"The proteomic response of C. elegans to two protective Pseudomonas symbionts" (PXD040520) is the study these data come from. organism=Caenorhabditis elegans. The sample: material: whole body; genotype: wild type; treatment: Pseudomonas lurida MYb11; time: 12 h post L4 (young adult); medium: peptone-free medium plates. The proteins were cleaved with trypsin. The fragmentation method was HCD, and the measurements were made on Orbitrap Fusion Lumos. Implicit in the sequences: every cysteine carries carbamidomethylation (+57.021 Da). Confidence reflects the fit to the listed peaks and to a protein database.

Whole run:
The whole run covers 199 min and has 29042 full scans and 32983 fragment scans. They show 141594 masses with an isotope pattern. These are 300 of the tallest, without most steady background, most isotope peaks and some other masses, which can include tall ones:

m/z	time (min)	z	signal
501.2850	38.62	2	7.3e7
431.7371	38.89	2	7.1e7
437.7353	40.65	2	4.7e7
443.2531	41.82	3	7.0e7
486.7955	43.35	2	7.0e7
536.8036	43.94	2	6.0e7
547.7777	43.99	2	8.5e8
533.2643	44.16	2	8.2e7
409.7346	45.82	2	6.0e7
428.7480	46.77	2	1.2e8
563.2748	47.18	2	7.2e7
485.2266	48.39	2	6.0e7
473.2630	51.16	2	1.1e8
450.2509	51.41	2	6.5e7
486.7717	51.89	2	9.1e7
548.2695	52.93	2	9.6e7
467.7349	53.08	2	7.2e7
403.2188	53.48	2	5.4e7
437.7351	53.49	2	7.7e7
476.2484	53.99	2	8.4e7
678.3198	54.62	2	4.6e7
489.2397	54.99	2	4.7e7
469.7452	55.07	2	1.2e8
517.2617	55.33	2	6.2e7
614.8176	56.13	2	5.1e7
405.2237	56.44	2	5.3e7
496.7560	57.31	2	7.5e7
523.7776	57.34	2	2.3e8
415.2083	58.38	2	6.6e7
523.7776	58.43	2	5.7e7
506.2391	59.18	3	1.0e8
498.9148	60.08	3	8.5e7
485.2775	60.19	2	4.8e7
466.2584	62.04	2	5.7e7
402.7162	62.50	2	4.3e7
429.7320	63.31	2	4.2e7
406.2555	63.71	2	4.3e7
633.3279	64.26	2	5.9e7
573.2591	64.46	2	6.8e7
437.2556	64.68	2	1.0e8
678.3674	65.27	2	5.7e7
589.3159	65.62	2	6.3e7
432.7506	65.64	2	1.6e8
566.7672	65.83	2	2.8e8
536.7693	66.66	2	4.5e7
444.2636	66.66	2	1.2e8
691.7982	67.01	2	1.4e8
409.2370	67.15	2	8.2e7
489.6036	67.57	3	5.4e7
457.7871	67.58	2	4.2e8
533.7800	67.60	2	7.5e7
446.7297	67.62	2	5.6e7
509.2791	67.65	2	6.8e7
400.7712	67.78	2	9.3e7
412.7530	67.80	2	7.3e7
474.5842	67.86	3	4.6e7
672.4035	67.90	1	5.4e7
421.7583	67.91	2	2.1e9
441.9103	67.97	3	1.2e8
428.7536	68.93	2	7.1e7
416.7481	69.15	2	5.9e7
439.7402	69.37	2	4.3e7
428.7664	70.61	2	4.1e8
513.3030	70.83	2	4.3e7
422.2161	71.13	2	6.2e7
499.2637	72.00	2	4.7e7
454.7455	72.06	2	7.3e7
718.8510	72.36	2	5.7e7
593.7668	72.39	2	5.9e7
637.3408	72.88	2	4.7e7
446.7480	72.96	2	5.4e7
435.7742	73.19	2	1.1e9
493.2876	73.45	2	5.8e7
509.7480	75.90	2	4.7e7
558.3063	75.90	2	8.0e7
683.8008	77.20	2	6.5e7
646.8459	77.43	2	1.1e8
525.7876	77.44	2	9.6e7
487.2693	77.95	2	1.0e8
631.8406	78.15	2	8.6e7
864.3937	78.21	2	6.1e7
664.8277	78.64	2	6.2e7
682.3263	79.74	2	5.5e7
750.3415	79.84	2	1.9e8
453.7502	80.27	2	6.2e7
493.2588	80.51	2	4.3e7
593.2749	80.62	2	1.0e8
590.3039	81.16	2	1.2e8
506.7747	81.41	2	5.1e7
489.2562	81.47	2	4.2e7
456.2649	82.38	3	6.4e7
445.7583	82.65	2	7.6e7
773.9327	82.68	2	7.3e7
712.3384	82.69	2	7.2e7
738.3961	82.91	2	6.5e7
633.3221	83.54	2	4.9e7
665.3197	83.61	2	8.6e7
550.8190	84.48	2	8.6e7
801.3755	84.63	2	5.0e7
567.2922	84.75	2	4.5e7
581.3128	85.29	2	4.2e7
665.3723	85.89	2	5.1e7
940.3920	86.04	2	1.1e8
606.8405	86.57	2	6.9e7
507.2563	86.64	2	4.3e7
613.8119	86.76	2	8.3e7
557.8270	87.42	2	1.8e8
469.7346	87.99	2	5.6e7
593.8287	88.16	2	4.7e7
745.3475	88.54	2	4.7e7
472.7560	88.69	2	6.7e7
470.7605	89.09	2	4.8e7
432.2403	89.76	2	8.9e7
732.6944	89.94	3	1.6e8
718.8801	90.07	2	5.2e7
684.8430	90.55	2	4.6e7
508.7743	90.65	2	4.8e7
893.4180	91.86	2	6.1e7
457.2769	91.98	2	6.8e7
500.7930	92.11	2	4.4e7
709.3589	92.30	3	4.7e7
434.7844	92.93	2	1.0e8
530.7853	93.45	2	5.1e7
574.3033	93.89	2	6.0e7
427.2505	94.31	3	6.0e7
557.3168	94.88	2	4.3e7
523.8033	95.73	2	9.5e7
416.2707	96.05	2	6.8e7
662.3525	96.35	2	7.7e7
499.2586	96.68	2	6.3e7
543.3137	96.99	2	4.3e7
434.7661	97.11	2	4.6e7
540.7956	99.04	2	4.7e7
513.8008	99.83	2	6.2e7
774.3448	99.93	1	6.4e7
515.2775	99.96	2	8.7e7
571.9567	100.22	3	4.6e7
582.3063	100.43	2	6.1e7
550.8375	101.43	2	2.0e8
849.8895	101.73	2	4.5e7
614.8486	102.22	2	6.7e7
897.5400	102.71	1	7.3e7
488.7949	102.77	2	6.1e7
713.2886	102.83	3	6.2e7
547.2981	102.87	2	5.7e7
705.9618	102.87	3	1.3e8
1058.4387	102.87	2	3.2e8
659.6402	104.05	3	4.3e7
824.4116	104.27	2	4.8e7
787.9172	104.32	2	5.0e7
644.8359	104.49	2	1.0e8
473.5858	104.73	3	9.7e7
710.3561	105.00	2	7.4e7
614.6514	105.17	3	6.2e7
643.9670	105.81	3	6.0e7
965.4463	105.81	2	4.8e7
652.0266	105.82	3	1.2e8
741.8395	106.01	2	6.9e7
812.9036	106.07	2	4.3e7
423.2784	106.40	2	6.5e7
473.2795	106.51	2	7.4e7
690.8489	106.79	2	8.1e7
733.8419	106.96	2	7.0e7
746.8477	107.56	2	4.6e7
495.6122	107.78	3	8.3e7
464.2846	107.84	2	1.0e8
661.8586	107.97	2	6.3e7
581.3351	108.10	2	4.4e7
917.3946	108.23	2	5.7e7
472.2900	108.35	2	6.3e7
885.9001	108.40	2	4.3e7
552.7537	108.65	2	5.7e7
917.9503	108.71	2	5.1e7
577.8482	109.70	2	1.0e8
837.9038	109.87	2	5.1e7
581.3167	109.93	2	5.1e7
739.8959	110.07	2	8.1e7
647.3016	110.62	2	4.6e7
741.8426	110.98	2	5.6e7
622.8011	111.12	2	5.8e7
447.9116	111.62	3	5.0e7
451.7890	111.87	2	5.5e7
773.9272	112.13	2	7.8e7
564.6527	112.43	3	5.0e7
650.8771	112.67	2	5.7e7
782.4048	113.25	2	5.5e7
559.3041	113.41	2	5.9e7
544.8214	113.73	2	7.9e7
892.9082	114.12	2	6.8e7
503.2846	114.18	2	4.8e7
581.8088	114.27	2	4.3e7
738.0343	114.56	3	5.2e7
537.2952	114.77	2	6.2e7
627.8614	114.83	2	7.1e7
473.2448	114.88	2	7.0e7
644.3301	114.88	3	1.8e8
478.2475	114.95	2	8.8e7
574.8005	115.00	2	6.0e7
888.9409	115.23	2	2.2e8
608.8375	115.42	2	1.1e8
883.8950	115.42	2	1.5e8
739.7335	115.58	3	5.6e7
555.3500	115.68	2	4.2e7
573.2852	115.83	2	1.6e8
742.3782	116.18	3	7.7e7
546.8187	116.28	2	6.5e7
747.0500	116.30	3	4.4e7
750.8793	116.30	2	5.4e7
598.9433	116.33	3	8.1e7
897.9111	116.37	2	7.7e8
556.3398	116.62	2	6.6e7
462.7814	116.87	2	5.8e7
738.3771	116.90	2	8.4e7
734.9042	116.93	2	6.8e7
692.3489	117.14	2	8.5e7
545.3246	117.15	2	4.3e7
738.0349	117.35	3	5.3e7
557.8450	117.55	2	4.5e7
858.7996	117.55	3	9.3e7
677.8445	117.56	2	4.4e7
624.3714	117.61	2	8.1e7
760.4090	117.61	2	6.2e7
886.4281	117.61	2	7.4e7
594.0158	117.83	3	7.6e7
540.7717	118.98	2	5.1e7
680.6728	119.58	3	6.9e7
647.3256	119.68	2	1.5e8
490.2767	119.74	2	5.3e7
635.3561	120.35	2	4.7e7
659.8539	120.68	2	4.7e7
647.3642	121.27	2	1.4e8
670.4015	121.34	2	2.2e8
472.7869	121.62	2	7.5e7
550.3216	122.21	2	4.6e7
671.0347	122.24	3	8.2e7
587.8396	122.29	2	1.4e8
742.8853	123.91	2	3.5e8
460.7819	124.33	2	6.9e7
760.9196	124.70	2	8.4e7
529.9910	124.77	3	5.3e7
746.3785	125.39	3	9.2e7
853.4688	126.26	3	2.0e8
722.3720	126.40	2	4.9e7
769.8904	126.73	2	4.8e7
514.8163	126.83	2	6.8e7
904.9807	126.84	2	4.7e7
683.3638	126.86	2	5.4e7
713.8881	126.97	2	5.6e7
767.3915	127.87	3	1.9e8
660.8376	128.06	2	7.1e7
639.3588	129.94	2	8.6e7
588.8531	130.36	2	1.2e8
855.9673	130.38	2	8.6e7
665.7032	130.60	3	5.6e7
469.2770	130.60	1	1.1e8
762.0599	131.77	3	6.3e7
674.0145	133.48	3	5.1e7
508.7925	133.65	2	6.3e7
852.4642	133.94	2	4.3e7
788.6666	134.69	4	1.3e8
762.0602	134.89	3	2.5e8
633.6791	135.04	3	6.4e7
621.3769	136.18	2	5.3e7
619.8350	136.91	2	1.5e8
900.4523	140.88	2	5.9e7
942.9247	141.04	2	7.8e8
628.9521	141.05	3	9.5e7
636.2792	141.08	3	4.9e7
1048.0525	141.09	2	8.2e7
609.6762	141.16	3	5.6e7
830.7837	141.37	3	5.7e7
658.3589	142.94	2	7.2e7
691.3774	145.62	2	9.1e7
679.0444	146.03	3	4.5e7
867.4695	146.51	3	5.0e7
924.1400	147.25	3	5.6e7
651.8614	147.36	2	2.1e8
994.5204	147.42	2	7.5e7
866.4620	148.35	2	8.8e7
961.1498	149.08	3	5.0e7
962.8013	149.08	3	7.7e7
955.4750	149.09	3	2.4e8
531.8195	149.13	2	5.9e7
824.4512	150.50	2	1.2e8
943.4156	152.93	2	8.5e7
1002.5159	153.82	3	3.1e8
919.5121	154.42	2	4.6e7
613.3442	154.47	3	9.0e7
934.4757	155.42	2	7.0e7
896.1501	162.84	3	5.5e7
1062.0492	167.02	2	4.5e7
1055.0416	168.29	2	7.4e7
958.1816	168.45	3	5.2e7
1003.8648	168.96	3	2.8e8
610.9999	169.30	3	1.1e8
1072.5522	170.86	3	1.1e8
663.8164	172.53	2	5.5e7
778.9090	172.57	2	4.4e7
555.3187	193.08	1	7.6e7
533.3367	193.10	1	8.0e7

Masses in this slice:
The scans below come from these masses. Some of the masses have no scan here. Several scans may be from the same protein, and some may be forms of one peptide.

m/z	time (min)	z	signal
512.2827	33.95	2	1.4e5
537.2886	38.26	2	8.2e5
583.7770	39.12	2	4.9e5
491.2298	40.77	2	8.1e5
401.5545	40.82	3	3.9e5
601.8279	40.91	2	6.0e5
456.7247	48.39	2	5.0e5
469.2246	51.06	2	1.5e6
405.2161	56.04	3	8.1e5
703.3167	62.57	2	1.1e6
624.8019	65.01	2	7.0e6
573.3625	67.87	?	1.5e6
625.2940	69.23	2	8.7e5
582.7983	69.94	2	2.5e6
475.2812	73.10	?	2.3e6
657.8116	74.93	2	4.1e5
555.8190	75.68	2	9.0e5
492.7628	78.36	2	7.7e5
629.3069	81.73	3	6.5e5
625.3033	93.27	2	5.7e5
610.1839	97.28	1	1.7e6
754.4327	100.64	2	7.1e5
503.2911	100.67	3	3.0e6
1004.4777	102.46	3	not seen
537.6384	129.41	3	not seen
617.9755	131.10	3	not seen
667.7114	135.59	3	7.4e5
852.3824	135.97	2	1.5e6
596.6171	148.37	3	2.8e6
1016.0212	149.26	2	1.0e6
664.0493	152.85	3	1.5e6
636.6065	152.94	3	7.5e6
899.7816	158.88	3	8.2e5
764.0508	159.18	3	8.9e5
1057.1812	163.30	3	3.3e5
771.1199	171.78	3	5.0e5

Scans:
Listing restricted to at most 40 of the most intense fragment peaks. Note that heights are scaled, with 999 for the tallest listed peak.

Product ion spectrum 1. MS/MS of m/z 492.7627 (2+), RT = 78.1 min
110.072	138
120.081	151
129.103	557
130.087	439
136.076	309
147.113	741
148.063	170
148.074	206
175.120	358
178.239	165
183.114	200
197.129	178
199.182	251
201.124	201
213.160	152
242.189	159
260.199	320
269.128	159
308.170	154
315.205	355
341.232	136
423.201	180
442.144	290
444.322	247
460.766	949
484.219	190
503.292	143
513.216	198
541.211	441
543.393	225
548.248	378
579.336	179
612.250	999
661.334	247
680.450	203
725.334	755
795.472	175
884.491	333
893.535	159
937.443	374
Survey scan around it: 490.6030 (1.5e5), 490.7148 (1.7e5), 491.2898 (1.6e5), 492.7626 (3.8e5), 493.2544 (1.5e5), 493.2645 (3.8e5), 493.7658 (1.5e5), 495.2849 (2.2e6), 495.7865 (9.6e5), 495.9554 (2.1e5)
Possible identities:
1. (+42.01)-M(+15.99)DHVALLK [near certain, 99%]
Protein: STI1 domain-containing protein (hip-1, G5EE04)
Peaks accounted for: {"110.072": "imm H", "129.103": "y1-18", "130.087": "y1-17", "147.113": "y1", "242.189": "y2-18", "260.199": "y2", "423.201": "internal DHVA", "442.144": "b3", "444.322": "y4", "460.766": "p-64^2+", "513.216": "a4", "541.211": "b4", "543.393": "y5", "548.248": "b5-64", "612.250": "b5", "661.334": "b6-64", "680.450": "y6", "725.334": "b6", "795.472": "y7"}

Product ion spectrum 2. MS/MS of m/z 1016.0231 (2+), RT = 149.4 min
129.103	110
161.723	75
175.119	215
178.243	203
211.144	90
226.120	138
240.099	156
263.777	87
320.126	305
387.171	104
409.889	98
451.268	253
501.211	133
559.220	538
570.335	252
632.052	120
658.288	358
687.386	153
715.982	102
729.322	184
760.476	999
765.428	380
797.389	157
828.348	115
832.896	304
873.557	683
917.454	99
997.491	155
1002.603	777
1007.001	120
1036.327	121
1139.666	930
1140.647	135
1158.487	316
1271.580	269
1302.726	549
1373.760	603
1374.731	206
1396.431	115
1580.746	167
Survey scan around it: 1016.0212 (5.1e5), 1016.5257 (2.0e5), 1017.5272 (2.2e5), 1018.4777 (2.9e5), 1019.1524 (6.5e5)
Possible identities:
1. (-17.03)-QQFDGVAYHELPLVYIR [near certain, 99%]
Protein: Ribosomal protein S11 (mrps-11, Q23155)
Peaks accounted for: {"175.119": "y1", "211.144": "internal LP", "240.099": "b2", "320.126": "internal FDG", "387.171": "b3", "451.268": "y3", "501.211": "internal AYHE", "559.220": "b5", "570.335": "y9^2+", "658.288": "b6", "687.386": "y11^2+", "729.322": "b7", "760.476": "y6", "765.428": "y13^2+", "873.557": "y7", "1002.603": "y8", "1139.666": "y9", "1158.487": "b10", "1271.580": "b11", "1302.726": "y10", "1373.760": "y11"}

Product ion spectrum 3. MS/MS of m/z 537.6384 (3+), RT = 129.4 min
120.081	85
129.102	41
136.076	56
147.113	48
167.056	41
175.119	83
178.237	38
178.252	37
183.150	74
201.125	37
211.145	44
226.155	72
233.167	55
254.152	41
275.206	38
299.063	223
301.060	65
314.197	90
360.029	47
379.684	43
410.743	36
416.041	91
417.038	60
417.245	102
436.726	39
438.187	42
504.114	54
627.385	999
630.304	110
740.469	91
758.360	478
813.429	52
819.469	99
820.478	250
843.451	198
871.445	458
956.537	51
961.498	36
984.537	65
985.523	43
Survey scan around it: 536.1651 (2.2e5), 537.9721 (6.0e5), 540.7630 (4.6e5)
Possible identities:
1. RPNFDQIIPILER [near certain, 99%]
Protein: Integrin-linked protein kinase homolog pat-4 (pat-4, Q9TZC4)
Peaks accounted for: {"120.081": "imm F", "175.119": "y1", "183.150": "internal IP-28", "211.145": "internal IP", "314.197": "y5^2+", "379.684": "b6^2+", "417.245": "y3", "627.385": "y5", "630.304": "b5", "740.469": "y6", "758.360": "b6", "843.451": "a7", "871.445": "b7", "956.537": "a8", "984.537": "b8"}

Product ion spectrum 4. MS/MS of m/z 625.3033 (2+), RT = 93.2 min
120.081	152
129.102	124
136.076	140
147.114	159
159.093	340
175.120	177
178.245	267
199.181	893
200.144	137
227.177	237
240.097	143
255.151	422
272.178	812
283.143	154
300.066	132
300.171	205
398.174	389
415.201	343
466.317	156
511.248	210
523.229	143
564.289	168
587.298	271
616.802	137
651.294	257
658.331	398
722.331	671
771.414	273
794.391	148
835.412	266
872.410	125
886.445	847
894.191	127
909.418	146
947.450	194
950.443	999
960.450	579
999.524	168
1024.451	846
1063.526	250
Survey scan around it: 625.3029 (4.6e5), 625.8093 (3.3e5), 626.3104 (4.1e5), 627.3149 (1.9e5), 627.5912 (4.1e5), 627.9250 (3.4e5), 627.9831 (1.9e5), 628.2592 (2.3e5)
Possible identities:
1. WLDIAQSNM(+15.99)R [near certain, 99%]
Protein: Inositol monophosphatase ttx-7 (ttx-7, Q19420)
Peaks accounted for: {"159.093": "imm W", "175.120": "y1", "272.178": "a2", "300.171": "b2", "415.201": "b3", "523.229": "y4", "587.298": "y5-64", "651.294": "y5", "658.331": "y6-64", "722.331": "y6", "771.414": "y7-64", "835.412": "y7", "886.445": "y8-64", "950.443": "y8", "999.524": "y9-64", "1063.526": "y9"}

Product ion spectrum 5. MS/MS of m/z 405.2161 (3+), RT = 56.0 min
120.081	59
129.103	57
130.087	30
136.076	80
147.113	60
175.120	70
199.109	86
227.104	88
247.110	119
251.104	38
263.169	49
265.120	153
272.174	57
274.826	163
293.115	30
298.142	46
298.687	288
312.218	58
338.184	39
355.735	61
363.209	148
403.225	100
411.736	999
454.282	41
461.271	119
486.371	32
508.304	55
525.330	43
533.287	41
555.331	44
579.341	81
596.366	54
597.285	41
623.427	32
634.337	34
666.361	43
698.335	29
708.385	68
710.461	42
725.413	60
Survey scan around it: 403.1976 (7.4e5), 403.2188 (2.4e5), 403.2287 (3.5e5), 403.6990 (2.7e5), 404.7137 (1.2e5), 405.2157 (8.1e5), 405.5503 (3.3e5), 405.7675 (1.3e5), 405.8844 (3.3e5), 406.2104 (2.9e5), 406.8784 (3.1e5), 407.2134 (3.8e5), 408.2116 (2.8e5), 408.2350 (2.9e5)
Possible identities:
1. EYVPEAPRPR [near certain, 99%]
Protein: Cuticle collagen bli-1 (bli-1, Q09457)
Peaks accounted for: {"136.076": "imm Y", "175.120": "y1", "199.109": "internal PE-28", "227.104": "internal PE", "263.169": "y4^2+", "265.120": "a2", "272.174": "y2", "274.826": "y7^3+", "293.115": "b2", "298.142": "internal PEA", "298.687": "y5^2+", "363.209": "y6^2+", "403.225": "y7-17^2+", "411.736": "y7^2+", "461.271": "y8^2+", "508.304": "y4-17", "525.330": "y4", "579.341": "y5-17", "596.366": "y5", "708.385": "y6-17", "725.413": "y6"}

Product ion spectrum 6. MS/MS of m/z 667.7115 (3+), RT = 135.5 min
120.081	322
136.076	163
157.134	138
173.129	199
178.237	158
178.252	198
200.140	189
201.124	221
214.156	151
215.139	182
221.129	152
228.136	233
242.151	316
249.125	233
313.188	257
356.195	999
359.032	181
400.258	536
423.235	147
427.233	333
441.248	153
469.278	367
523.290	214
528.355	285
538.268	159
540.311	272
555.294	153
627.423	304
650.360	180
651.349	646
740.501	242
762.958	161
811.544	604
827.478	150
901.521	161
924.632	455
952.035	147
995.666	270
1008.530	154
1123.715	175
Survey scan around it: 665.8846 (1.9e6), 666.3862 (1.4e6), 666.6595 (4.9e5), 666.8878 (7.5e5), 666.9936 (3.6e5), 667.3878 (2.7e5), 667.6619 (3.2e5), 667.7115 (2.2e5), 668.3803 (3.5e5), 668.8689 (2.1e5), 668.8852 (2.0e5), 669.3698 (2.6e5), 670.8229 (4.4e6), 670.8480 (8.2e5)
Possible identities:
1. VTFECLQQAIAIVKPGVK [near certain, 99%]
Protein: Methionine aminopeptidase (map-1, Q965Y1)
Peaks accounted for: {"120.081": "imm F", "173.129": "a2", "201.124": "b2", "313.188": "internal QAI", "400.258": "y4", "441.248": "internal LQQA", "528.355": "y5", "627.423": "y6", "740.501": "y7", "762.958": "y14^2+", "811.544": "y8", "827.478": "y15^2+", "924.632": "y9", "995.666": "y10", "1123.715": "y11"}

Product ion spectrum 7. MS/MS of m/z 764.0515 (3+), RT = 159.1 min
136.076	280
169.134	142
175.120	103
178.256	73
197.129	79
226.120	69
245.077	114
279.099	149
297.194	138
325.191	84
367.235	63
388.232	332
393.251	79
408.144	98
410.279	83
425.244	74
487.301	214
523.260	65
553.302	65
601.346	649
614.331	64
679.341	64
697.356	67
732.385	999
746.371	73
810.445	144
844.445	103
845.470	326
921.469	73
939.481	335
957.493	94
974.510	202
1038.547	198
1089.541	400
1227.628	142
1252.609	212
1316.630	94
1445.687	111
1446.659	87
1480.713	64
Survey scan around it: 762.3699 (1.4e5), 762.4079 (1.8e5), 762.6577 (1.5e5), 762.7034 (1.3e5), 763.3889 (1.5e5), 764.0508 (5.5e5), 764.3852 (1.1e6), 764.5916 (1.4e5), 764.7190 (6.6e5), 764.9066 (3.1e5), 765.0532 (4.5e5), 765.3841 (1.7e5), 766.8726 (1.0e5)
Possible identities:
1. AGPVLDSGIEVYDELMNVNVR [near certain, 99%]
Protein: DeHydrogenases, Short chain (CELE_Y47G6A.21, Q9BL81)
Peaks accounted for: {"136.076": "imm Y", "169.134": "internal PV-28", "175.120": "y1", "197.129": "internal PV", "226.120": "b3", "245.077": "internal DE", "279.099": "internal YD", "297.194": "a4", "325.191": "b4", "367.235": "internal GPVL", "388.232": "y3", "408.144": "internal YDE", "425.244": "internal PVLD", "487.301": "y4", "553.302": "b6", "601.346": "y5", "679.341": "b8-18", "697.356": "b8", "732.385": "y6", "810.445": "b9", "845.470": "y7", "921.469": "b10-18", "939.481": "b10", "957.493": "y8-17", "974.510": "y8", "1038.547": "b11", "1089.541": "y9", "1252.609": "y10", "1445.687": "b14", "1480.713": "y12"}

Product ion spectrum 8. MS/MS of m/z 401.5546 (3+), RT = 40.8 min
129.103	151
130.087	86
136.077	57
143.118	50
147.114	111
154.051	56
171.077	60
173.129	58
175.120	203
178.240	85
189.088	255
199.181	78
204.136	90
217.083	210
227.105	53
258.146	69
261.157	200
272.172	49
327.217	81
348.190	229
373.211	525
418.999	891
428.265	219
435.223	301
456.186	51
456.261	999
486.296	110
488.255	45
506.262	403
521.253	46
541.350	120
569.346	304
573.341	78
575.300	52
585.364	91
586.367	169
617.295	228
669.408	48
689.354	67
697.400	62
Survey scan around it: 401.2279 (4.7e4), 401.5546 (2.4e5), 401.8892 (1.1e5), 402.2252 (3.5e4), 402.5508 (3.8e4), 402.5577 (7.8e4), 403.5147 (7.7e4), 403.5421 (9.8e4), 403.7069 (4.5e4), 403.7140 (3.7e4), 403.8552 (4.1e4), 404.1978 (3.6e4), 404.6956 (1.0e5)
Possible identities:
1. RLGELQASSGGK [near certain, 99%]
Protein: Probable 4-aminobutyrate aminotransferase, mitochondrial (gta-1, Q21217)
Peaks accounted for: {"129.103": "y1-18", "130.087": "y1-17", "147.114": "y1", "204.136": "y2", "261.157": "y3", "327.217": "b3", "348.190": "y4", "428.265": "a4", "435.223": "y5", "456.261": "b4", "488.255": "y6-18", "506.262": "y6", "541.350": "a5", "569.346": "b5", "617.295": "y7-17", "669.408": "a6", "697.400": "b6"}

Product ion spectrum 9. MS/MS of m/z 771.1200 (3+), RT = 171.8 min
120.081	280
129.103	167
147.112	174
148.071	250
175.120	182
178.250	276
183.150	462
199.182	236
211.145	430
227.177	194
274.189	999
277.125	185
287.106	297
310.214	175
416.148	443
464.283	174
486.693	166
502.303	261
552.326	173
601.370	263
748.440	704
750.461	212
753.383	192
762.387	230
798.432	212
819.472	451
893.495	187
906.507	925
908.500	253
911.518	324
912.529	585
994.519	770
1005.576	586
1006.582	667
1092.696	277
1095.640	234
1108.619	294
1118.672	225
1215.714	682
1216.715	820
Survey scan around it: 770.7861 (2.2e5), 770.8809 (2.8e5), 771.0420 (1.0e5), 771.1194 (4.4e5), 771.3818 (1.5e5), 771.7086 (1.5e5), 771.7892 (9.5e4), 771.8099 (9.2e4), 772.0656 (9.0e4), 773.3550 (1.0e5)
Possible identities:
1. ILGSQGEILLAPLVSAFVLDVR as its M+1 isotope [near certain, 99%]
Protein: E3 ubiquitin-protein ligase ubr-1 (ubr-1, P91133)
Peaks accounted for: {"120.081": "imm F", "175.120": "y1", "183.150": "internal PL-28", "199.182": "a2", "211.145": "internal PL", "227.177": "b2", "274.189": "y2", "310.214": "internal PLV", "502.303": "y4", "601.370": "y5", "748.440": "y6", "798.432": "b8", "819.472": "y7", "906.507": "y8", "911.518": "b9", "912.529": "b9 13C", "1005.576": "y9", "1006.582": "y9 13C", "1095.640": "b11", "1118.672": "y10", "1215.714": "y11", "1216.715": "y11 13C"}

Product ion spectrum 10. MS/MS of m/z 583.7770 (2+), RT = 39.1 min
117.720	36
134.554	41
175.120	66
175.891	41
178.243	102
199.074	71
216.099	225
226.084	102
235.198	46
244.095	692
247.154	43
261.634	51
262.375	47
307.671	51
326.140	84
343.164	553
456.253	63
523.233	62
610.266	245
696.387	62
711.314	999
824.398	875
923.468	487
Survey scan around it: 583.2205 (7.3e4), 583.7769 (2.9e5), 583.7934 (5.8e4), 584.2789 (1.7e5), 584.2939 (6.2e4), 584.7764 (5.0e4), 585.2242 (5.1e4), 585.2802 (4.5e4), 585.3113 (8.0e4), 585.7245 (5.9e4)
Possible identities:
1. NEVITSTSCR [near certain, 99%]
Protein: Ribosomal protein S11 (mrps-11, Q23155)
Peaks accounted for: {"175.120": "y1", "216.099": "a2", "226.084": "b2-18", "244.095": "b2", "326.140": "b3-17", "343.164": "b3", "456.253": "b4", "523.233": "y4", "610.266": "y5", "711.314": "y6", "824.398": "y7", "923.468": "y8"}

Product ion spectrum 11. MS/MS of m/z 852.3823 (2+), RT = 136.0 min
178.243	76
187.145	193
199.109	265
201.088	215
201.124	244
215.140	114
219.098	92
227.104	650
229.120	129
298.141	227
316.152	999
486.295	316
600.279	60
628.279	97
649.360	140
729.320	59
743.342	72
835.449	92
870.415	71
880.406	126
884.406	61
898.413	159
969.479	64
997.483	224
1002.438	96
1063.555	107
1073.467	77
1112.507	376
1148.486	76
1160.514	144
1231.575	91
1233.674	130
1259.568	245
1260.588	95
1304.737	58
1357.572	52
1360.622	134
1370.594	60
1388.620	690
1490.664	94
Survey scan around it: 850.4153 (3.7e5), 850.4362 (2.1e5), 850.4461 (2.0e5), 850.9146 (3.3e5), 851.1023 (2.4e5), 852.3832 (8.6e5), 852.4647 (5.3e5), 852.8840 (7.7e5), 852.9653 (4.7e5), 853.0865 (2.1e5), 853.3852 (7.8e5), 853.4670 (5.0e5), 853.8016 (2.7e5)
Possible identities:
1. DLSACLTHVDFEPEA [near certain, 99%]
Protein: Inositol monophosphatase ttx-7 (ttx-7, Q19420)
Peaks accounted for: {"187.145": "internal LT-28", "199.109": "internal EP-28", "201.088": "y2-18", "201.124": "a2", "215.140": "internal LT", "219.098": "y2", "227.104": "internal EP", "229.120": "b2", "298.141": "b3-18", "316.152": "b3", "729.320": "y13-18^2+", "743.342": "b13^2+", "870.415": "a8", "880.406": "b8-18", "898.413": "b8", "997.483": "b9", "1112.507": "b10", "1259.568": "b11", "1360.622": "a12", "1388.620": "b12"}

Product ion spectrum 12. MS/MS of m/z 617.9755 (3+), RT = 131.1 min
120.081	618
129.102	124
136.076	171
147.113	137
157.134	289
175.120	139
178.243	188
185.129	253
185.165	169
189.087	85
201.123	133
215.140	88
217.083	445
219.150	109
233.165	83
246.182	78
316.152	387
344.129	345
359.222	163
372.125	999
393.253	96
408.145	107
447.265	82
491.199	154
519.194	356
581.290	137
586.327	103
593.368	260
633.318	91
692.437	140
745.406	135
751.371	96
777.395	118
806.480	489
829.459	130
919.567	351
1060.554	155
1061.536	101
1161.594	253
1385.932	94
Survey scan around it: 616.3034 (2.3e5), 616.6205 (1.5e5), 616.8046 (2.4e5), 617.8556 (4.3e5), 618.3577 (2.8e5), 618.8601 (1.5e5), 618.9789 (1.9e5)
Possible identities:
1. ALEDYVTSEVNHLSFK [very likely, 90%]
Protein: Myosin motor domain-containing protein (hum-4, Q20456)
Peaks accounted for: {"120.081": "imm F", "129.102": "y1-18", "136.076": "imm Y", "147.113": "y1", "157.134": "a2", "185.129": "b2", "408.145": "internal EDY", "745.406": "y6", "1060.554": "y9", "1161.594": "y10"}
Probable co-eluting peptide: TDVINVSIFVK (2+), giving b2 217.083, y2 246.182, b3 316.152, y3 393.253, y5 593.368, y6 692.437, y7 806.480, y8 919.567

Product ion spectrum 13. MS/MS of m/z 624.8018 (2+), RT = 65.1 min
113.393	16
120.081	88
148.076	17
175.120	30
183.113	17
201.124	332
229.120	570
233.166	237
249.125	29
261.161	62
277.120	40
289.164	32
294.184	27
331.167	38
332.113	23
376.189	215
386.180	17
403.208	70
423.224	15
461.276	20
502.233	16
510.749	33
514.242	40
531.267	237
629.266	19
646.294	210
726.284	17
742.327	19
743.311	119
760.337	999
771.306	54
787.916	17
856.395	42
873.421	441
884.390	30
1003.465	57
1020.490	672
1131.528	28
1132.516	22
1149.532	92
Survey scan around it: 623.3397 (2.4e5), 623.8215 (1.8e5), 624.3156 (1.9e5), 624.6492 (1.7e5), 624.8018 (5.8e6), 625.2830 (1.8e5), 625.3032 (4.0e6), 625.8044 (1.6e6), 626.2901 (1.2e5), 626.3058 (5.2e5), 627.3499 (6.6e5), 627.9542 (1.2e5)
Possible identities:
1. VEFINDQNNR [near certain, 99%]
Protein: Small ribosomal subunit protein eS28 (rps-28, Q95Y04)
Peaks accounted for: {"120.081": "imm F", "175.120": "y1", "201.124": "a2", "229.120": "b2", "233.166": "internal FI-28", "249.125": "internal EF-28", "261.161": "internal FI", "277.120": "internal EF", "289.164": "y2", "376.189": "b3", "386.180": "y3-17", "403.208": "y3", "502.233": "y8-17^2+", "510.749": "y8^2+", "514.242": "y4-17", "531.267": "y4", "629.266": "y5-17", "646.294": "y5", "742.327": "y6-18", "743.311": "y6-17", "760.337": "y6", "856.395": "y7-17", "873.421": "y7", "1003.465": "y8-17", "1020.490": "y8", "1131.528": "y9-18", "1132.516": "y9-17", "1149.532": "y9"}

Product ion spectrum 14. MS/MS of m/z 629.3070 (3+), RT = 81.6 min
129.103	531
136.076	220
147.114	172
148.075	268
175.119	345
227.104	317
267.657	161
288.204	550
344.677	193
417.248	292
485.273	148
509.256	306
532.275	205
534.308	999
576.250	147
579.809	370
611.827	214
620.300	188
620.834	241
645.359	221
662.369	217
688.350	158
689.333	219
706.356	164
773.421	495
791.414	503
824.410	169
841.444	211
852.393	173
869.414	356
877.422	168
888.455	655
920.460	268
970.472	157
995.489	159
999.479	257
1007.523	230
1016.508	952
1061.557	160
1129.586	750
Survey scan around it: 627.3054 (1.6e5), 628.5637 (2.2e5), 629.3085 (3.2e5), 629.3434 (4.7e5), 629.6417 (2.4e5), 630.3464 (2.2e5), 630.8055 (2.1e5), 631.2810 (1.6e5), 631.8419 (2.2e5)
Possible identities:
1. QTPHELYPEEQPYVR [near certain, 99%]
Protein: Cuticle collagen bli-1 (bli-1, Q09457)
Peaks accounted for: {"136.076": "imm Y", "175.119": "y1", "267.657": "y4^2+", "344.677": "b6-18^2+", "509.256": "y8^2+", "534.308": "y4", "576.250": "b5-17", "662.369": "y5", "688.350": "b6-18", "689.333": "b6-17", "706.356": "b6", "791.414": "y6", "852.393": "b7-17", "869.414": "b7", "920.460": "y7", "999.479": "y8-18"}
Probable co-eluting peptide: KLQDQLDELR (2+), giving y2 288.204, y3 417.248, b4 485.273, y4 532.275, y5 645.359, y6 773.421, b7 841.444, y8 1016.508, y9 1129.586

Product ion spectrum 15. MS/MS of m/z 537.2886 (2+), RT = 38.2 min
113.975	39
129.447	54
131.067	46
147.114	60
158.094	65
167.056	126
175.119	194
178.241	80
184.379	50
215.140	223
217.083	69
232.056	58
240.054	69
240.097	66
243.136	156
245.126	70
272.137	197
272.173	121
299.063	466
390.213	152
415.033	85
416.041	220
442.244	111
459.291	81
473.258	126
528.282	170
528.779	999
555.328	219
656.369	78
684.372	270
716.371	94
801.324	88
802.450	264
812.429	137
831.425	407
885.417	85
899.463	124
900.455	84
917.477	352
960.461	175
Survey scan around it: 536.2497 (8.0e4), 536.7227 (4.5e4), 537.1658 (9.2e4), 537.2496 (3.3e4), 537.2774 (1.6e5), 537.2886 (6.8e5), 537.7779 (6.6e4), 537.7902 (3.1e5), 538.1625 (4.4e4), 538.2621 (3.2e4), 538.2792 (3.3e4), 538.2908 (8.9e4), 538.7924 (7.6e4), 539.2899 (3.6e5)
Possible identities:
1. RDGLIEQSR [near certain, 99%]
Protein: Probable 4-aminobutyrate aminotransferase, mitochondrial (gta-1, Q21217)
Peaks accounted for: {"158.094": "y1-17", "175.119": "y1", "215.140": "internal IE-28", "243.136": "internal IE", "245.126": "y2-17", "272.137": "b2", "390.213": "y3", "442.244": "b4", "528.282": "p-18^2+", "528.779": "p-17^2+", "555.328": "b5", "684.372": "b6", "802.450": "y7", "812.429": "b7", "899.463": "b8", "900.455": "y8-17", "917.477": "y8"}

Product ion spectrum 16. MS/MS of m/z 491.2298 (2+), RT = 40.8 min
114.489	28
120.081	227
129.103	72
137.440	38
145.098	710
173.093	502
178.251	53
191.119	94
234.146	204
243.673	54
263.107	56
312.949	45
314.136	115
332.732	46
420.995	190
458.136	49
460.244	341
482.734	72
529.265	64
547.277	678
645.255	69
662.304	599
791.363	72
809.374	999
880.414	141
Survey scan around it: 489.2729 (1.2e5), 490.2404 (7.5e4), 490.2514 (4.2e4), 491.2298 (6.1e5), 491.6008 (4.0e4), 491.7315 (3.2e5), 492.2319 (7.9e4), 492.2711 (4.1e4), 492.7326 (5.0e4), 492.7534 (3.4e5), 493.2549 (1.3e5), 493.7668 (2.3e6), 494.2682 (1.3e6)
Possible identities:
1. TAFDSPESK [near certain, 99%]
Protein: Inositol monophosphatase ttx-7 (ttx-7, Q19420)
Peaks accounted for: {"120.081": "imm F", "129.103": "y1-18", "145.098": "a2", "173.093": "b2", "234.146": "y2", "263.107": "internal FD", "314.136": "internal SPE", "460.244": "y4", "529.265": "y5-18", "547.277": "y5", "662.304": "y6", "791.363": "y7-18", "809.374": "y7", "880.414": "y8"}

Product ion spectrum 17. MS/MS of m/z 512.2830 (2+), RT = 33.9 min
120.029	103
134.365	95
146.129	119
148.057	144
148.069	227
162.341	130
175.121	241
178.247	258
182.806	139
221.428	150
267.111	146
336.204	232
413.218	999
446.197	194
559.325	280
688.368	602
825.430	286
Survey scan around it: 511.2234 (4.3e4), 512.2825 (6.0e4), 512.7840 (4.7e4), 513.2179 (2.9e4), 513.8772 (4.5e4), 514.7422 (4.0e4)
Possible identities:
1. VVHEAAIER [near certain, 99%]
Protein: Methionine aminopeptidase (map-1, Q965Y1)
Peaks accounted for: {"175.121": "y1", "267.111": "internal HE", "336.204": "b3", "413.218": "y7^2+", "559.325": "y5", "688.368": "y6", "825.430": "y7"}

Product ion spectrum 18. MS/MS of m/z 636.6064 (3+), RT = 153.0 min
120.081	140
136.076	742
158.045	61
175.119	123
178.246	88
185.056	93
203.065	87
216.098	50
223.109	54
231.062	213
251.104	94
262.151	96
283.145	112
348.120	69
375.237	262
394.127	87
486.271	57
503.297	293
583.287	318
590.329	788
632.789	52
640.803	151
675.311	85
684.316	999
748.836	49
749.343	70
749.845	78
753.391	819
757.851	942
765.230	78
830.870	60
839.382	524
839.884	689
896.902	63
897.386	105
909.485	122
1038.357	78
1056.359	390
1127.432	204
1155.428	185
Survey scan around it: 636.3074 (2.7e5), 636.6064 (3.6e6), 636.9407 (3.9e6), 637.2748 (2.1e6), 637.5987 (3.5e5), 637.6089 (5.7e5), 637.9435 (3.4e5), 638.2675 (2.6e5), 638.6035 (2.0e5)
Possible identities: none found

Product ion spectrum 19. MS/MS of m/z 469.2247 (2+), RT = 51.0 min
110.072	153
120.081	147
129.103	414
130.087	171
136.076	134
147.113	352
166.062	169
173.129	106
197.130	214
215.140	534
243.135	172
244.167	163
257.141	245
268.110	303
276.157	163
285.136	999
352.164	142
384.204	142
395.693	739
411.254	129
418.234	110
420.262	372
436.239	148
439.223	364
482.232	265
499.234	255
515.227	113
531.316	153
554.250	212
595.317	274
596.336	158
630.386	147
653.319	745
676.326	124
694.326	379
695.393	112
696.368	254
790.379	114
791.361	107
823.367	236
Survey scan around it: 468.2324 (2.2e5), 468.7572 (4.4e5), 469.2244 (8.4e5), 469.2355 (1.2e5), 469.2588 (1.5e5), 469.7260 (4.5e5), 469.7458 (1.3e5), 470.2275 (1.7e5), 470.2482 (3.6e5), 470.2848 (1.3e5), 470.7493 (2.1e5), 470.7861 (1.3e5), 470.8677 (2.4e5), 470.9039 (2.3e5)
Possible identities:
1. FHVDYEK [near certain, 99%]
Protein: Probable 4-aminobutyrate aminotransferase, mitochondrial (gta-1, Q21217)
Peaks accounted for: {"110.072": "imm H", "120.081": "imm F", "129.103": "y1-18", "130.087": "y1-17", "136.076": "imm Y", "147.113": "y1", "257.141": "a2", "276.157": "y2", "285.136": "b2", "352.164": "internal HVD", "384.204": "b3", "395.693": "y6^2+", "439.223": "y3", "499.234": "b4", "515.227": "internal HVDY", "554.250": "y4", "653.319": "y5", "790.379": "y6"}

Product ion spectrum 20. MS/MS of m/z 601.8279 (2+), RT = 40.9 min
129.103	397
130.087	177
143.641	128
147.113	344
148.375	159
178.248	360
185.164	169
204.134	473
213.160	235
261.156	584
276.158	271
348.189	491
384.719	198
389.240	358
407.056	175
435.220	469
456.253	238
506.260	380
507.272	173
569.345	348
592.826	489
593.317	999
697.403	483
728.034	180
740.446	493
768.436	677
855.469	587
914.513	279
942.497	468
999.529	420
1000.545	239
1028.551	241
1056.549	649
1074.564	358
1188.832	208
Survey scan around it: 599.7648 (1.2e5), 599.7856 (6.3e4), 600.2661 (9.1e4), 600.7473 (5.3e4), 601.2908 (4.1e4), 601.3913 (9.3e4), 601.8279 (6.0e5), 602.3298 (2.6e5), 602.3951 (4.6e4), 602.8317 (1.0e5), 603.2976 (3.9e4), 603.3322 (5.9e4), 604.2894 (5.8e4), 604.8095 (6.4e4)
Same neutral mass as scan 8, in a different charge state and at about the same time. Shared peaks include that scan's b5, b6, y1, y2, y3, y4, y5 and y6.
Possible identities:
1. RLGELQASSGGK [near certain, 99%]
Protein: Probable 4-aminobutyrate aminotransferase, mitochondrial (gta-1, Q21217)
Peaks accounted for: {"129.103": "y1-18", "130.087": "y1-17", "147.113": "y1", "204.134": "y2", "261.156": "y3", "348.189": "y4", "384.719": "b7^2+", "435.220": "y5", "456.253": "b4", "506.260": "y6", "569.345": "b5", "592.826": "p-18^2+", "593.317": "p-17^2+", "697.403": "b6", "740.446": "a7", "768.436": "b7", "855.469": "b8", "914.513": "a9", "942.497": "b9", "999.529": "b10", "1028.551": "y11-18", "1056.549": "b11"}

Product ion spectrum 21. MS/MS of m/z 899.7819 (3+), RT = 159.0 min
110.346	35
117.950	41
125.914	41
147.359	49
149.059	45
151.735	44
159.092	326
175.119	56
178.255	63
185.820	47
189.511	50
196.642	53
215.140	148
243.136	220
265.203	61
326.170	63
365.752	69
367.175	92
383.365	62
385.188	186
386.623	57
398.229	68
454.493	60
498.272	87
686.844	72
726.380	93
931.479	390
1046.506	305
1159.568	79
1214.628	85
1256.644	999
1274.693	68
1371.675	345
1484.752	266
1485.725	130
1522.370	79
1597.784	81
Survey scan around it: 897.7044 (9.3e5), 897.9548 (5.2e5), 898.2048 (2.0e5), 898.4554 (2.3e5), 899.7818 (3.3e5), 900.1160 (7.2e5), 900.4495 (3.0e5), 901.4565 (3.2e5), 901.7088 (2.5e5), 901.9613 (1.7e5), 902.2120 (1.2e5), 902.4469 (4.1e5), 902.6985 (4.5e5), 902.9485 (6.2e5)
Possible identities:
1. IEWTDAPTWIIDPIDGTTNFVHR [very likely, 90%]
Protein: Inositol monophosphatase ttx-7 (ttx-7, Q19420)
Peaks accounted for: {"159.092": "imm W", "175.119": "y1", "215.140": "a2", "243.136": "b2", "326.170": "internal IDP", "367.175": "internal PTW-18", "385.188": "internal PTW", "498.272": "internal PTWI", "726.380": "internal PTWIID", "931.479": "y8", "1046.506": "y9", "1256.644": "y11", "1371.675": "y12", "1484.752": "y13"}

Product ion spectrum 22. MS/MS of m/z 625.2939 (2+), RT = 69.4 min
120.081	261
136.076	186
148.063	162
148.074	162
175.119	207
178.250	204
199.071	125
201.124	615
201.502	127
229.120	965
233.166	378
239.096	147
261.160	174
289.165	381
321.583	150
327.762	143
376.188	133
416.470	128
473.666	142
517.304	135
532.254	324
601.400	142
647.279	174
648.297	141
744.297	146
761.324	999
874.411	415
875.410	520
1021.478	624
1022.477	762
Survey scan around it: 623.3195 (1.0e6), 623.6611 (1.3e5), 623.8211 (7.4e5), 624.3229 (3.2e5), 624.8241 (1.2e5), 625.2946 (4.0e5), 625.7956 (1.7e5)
Relative to scan 13, this peptide measures about 0.98 Da heavier. The peaks in common include that scan's b2, b3, y1 and y2. Moved by the same mass: scan 13's y4 to 532.254, y5 to 647.279, y6 to 761.324, y7 to 874.411, y8 to 1021.478.
Possible identities:
1. VEFINDQN(+0.98)NR [very likely, 95%]
Protein: Small ribosomal subunit protein eS28 (rps-28, Q95Y04)
Peaks accounted for: {"120.081": "imm F", "175.119": "y1", "201.124": "a2", "229.120": "b2", "233.166": "internal FI-28", "261.160": "internal FI", "289.165": "y2", "376.188": "b3", "532.254": "y4", "647.279": "y5", "744.297": "y6-17", "761.324": "y6", "874.411": "y7", "1021.478": "y8", "1022.477": "y8 13C"}

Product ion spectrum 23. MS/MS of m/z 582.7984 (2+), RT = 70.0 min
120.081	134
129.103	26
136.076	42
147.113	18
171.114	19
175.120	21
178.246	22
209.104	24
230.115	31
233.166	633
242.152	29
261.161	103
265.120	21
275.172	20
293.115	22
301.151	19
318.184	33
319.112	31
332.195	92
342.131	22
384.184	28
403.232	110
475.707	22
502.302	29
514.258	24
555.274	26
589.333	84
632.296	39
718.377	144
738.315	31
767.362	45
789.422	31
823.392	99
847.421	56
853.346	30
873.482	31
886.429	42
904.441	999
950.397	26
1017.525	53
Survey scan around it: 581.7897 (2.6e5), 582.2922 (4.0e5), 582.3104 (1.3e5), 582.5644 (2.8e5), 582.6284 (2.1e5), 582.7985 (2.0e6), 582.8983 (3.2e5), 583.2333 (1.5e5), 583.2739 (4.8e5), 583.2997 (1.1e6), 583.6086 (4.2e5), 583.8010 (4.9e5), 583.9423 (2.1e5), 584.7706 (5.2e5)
Possible identities:
1. FIGEESVAGGAK [near certain, 99%]
Protein: Inositol monophosphatase ttx-7 (ttx-7, Q19420)
Peaks accounted for: {"120.081": "imm F", "129.103": "y1-18", "147.113": "y1", "171.114": "internal IG", "233.166": "a2", "261.161": "b2", "275.172": "y3", "318.184": "b3", "332.195": "y4", "403.232": "y5", "502.302": "y6", "589.333": "y7", "718.377": "y8", "847.421": "y9", "886.429": "y10-18", "904.441": "y10", "1017.525": "y11"}

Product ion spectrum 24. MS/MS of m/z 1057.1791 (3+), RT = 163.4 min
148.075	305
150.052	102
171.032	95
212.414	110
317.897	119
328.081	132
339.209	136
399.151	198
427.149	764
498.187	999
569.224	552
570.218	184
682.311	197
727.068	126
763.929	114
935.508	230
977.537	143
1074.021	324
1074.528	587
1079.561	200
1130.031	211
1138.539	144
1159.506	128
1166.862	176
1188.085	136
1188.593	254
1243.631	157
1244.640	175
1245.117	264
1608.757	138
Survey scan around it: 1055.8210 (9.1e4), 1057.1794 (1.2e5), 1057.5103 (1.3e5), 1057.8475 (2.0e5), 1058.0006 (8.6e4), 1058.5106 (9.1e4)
Possible identities:
1. DN(-17.03)DVAAIIVEPIQAEGGDHYGSPAFFQGLR [toss-up, 40%]
2. none of these [toss-up, 60%]
Protein: Probable 4-aminobutyrate aminotransferase, mitochondrial (gta-1, Q21217), if the peptide is right
Peaks accounted for: {"328.081": "b3", "399.151": "a4", "427.149": "b4", "498.187": "b5", "569.224": "b6", "682.311": "b7", "935.508": "y8", "1074.021": "y20^2+", "1074.528": "y20^2+ 13C", "1079.561": "y10", "1130.031": "y21-17^2+", "1138.539": "y21^2+", "1188.085": "y22^2+", "1188.593": "y22^2+ 13C", "1244.640": "y23^2+", "1608.757": "y15"}

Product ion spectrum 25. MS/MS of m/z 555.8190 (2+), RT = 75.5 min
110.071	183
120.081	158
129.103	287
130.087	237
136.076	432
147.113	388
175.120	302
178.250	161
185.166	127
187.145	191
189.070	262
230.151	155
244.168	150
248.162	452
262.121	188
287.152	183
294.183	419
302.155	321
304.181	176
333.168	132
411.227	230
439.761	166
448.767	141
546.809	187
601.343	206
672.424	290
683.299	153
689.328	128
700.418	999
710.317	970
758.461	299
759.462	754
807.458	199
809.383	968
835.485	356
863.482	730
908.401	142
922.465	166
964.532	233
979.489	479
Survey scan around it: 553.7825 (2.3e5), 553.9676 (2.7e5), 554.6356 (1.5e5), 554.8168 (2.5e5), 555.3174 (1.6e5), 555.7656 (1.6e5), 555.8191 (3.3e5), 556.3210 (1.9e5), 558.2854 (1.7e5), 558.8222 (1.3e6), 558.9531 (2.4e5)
Possible identities:
1. FRPSLVYTK [near certain, 99%]
Protein: Probable 4-aminobutyrate aminotransferase, mitochondrial (gta-1, Q21217)
Peaks accounted for: {"120.081": "imm F", "129.103": "y1-18", "130.087": "y1-17", "136.076": "imm Y", "147.113": "y1", "230.151": "y2-18", "248.162": "y2", "287.152": "b2-17", "304.181": "b2", "411.227": "y3", "601.343": "b5", "672.424": "a6", "700.418": "b6", "807.458": "y7", "835.485": "a7", "863.482": "b7", "964.532": "b8"}

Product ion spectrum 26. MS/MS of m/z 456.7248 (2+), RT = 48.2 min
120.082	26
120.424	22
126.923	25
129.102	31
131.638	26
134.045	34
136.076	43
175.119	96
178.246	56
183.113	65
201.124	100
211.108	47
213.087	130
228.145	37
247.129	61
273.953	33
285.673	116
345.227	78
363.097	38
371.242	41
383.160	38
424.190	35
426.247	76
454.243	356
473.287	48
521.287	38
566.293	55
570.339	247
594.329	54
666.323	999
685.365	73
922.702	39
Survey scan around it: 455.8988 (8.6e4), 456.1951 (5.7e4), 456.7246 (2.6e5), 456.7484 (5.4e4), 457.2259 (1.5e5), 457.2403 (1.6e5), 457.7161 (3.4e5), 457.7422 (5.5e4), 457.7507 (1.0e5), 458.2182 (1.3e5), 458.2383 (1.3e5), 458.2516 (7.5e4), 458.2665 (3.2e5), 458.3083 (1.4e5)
Possible identities:
1. RAPEPDLD [near certain, 98%]
Protein: STI1 domain-containing protein (hip-1, G5EE04)
Peaks accounted for: {"134.045": "y1", "213.087": "internal PD", "228.145": "b2", "247.129": "y2", "426.247": "a4", "454.243": "b4", "666.323": "b6"}

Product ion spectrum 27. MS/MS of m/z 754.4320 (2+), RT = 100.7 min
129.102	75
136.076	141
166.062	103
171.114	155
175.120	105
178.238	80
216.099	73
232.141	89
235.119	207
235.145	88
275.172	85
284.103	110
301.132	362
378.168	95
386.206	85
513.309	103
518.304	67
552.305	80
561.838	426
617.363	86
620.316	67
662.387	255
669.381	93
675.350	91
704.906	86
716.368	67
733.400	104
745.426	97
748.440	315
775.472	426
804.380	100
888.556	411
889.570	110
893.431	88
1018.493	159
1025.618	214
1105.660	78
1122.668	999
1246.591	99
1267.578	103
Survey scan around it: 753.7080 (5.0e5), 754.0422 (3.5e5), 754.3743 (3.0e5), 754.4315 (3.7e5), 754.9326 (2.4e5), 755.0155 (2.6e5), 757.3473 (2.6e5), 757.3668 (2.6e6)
Possible identities:
1. VASQPHLITSLVSR [near certain, 99%]
Protein: Probable 4-aminobutyrate aminotransferase, mitochondrial (gta-1, Q21217)
Peaks accounted for: {"171.114": "b2", "175.120": "y1", "216.099": "internal SQ", "235.119": "internal PH", "386.206": "b4", "513.309": "y9^2+", "561.838": "y10^2+", "620.316": "b6", "662.387": "y6", "669.381": "y12^2+", "704.906": "y13^2+", "716.368": "b7-17", "733.400": "b7", "745.426": "p-18^2+", "775.472": "y7", "888.556": "y8", "1025.618": "y9", "1122.668": "y10"}

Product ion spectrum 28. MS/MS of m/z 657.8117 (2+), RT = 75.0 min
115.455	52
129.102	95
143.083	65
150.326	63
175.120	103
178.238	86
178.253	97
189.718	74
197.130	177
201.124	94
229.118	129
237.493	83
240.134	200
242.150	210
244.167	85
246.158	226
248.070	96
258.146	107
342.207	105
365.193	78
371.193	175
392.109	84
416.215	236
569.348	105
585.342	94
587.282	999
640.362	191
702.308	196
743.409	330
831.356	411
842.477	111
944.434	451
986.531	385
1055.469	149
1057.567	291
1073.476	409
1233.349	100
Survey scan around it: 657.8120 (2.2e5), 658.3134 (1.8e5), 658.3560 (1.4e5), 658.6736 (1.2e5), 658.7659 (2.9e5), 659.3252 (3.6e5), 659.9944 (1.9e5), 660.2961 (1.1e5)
Possible identities:
1. AAVELEDPEDAR [near certain, 99%]
Protein: Pre-mRNA-processing factor 6 (prp-6, Q9GRZ2)
Peaks accounted for: {"143.083": "b2", "175.120": "y1", "201.124": "internal VE-28", "229.118": "internal VE", "242.150": "b3", "246.158": "y2", "371.193": "b4", "587.282": "y5", "702.308": "y6", "831.356": "y7", "944.434": "y8", "1055.469": "y9-18", "1073.476": "y9"}

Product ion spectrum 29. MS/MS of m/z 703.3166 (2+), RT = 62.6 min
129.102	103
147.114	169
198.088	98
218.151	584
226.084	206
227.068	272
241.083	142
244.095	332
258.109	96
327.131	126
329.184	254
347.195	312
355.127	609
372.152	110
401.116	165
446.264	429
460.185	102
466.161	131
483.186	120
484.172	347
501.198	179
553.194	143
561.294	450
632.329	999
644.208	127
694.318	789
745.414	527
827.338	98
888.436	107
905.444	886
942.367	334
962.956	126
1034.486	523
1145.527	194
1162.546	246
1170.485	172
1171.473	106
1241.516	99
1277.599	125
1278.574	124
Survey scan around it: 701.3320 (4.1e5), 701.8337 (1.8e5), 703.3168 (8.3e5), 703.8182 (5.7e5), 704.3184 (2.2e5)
Possible identities:
1. QDQECLADVEAK [near certain, 99%]
Protein: Probable 4-aminobutyrate aminotransferase, mitochondrial (gta-1, Q21217)
Peaks accounted for: {"129.102": "y1-18", "147.114": "y1", "218.151": "y2", "226.084": "b2-18", "227.068": "b2-17", "244.095": "b2", "258.109": "internal QE", "329.184": "y3-18", "347.195": "y3", "355.127": "b3-17", "372.152": "b3", "446.264": "y4", "460.185": "internal CLAD", "483.186": "b4-18", "484.172": "b4-17", "501.198": "b4", "561.294": "y5", "632.329": "y6", "644.208": "b5-17", "694.318": "p-18^2+", "745.414": "y7", "827.338": "b7-18", "905.444": "y8", "942.367": "b8-18", "1034.486": "y9", "1145.527": "y10-17", "1162.546": "y10", "1170.485": "b10-18", "1171.473": "b10-17", "1241.516": "b11-18"}

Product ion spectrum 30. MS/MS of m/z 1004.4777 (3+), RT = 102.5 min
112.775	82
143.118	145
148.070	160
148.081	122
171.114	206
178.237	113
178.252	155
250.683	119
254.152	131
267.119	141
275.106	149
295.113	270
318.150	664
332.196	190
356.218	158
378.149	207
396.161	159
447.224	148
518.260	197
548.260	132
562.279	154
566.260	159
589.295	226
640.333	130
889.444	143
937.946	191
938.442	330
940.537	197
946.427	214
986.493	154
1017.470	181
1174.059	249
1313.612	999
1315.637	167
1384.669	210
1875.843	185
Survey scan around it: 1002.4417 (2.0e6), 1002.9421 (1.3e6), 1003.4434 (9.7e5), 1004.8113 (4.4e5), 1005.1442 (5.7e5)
Possible identities:
1. AVM(+15.99)FTVEITEPHQQAPGAAANQDAADNAK [very likely, 90%]
Protein: Suppressor/enhancer of lin-12 protein 9 (sel-9, O17528)
Peaks accounted for: {"143.118": "a2", "171.114": "b2", "254.152": "b3-64", "267.119": "internal M(+15.99)F-28", "295.113": "internal M(+15.99)F", "318.150": "b3", "332.196": "y3", "378.149": "internal M(+15.99)FT-18", "396.161": "internal M(+15.99)FT", "447.224": "y4", "518.260": "y5", "548.260": "b5-18", "562.279": "internal PHQQA", "589.295": "y6", "937.946": "y19^2+", "938.442": "y19^2+ 13C", "946.427": "y9", "1017.470": "y10", "1174.059": "y23^2+", "1313.612": "y14", "1384.669": "y15"}

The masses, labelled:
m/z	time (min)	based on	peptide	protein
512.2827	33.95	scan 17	VVHEAAIER	map-1
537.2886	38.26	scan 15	RDGLIEQSR	gta-1
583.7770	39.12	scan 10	NEVITSTSCR	mrps-11
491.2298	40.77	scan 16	TAFDSPESK	ttx-7
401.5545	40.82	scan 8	RLGELQASSGGK	gta-1
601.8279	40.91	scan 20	RLGELQASSGGK	gta-1
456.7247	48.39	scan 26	RAPEPDLD	hip-1
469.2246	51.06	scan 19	FHVDYEK	gta-1
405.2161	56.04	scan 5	EYVPEAPRPR	bli-1
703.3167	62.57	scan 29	QDQECLADVEAK	gta-1
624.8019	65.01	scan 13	VEFINDQNNR	rps-28
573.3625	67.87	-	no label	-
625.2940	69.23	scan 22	VEFINDQN(+0.98)NR	rps-28
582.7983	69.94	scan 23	FIGEESVAGGAK	ttx-7
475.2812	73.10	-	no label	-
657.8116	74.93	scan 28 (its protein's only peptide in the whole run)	AAVELEDPEDAR	prp-6 (rests on one peptide)
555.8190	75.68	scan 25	FRPSLVYTK	gta-1
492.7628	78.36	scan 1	(+42.01)-M(+15.99)DHVALLK	hip-1
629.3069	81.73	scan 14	QTPHELYPEEQPYVR	bli-1
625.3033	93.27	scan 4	WLDIAQSNM(+15.99)R	ttx-7
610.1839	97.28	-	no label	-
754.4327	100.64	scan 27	VASQPHLITSLVSR	gta-1
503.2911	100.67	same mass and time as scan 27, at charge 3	VASQPHLITSLVSR	gta-1
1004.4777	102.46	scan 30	AVM(+15.99)FTVEITEPHQQAPGAAANQDAADNAK	sel-9
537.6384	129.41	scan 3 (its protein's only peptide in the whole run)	RPNFDQIIPILER	pat-4 (rests on one peptide)
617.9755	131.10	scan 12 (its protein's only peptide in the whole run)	ALEDYVTSEVNHLSFK	hum-4 (rests on one peptide)
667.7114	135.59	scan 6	VTFECLQQAIAIVKPGVK	map-1
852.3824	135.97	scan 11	DLSACLTHVDFEPEA	ttx-7
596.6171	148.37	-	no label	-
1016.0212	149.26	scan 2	(-17.03)-QQFDGVAYHELPLVYIR	mrps-11
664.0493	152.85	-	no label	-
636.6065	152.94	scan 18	no label	-
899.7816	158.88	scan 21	IEWTDAPTWIIDPIDGTTNFVHR	ttx-7
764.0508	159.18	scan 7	AGPVLDSGIEVYDELMNVNVR	DeHydrogenases, Short chain (Q9BL81)
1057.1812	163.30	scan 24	DN(-17.03)DVAAIIVEPIQAEGGDHYGSPAFFQGLR (only a guess)	gta-1, if the peptide is right
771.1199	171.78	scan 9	ILGSQGEILLAPLVSAFVLDVR as its M+1 isotope	ubr-1

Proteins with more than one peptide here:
- Scans 1 and 26: 2 peptides of STI1 domain-containing protein (hip-1, G5EE04). These scans cover residues 1-8 and 415-422 of its 422 residues.
- Scans 2 and 10: 2 peptides of Ribosomal protein S11 (mrps-11, Q23155). These scans cover residues 87-103 and 118-127 of its 208 residues.
- Scans 4, 11, 16, 21 and 23: 5 peptides of Inositol monophosphatase ttx-7 (ttx-7, Q19420). These scans cover residues 30-38, 73-107, 181-190 and 271-285 of its 285 residues.
- Scans 5 and 14: 2 peptides of Cuticle collagen bli-1 (bli-1, Q09457). These scans cover residues 654-668 and 686-695 of its 948 residues.
- Scans 6 and 17: 2 peptides of Methionine aminopeptidase (map-1, Q965Y1). These scans cover residues 150-158 and 233-250 of its 371 residues.
- Scans 8, 15, 19, 20, 25, 27 and 29: 6 peptides of Probable 4-aminobutyrate aminotransferase, mitochondrial (gta-1, Q21217). These scans cover residues 57-63, 99-112, 249-260, 385-393, 402-413 and 458-466 of its 483 residues. Scan 24 may belong here too.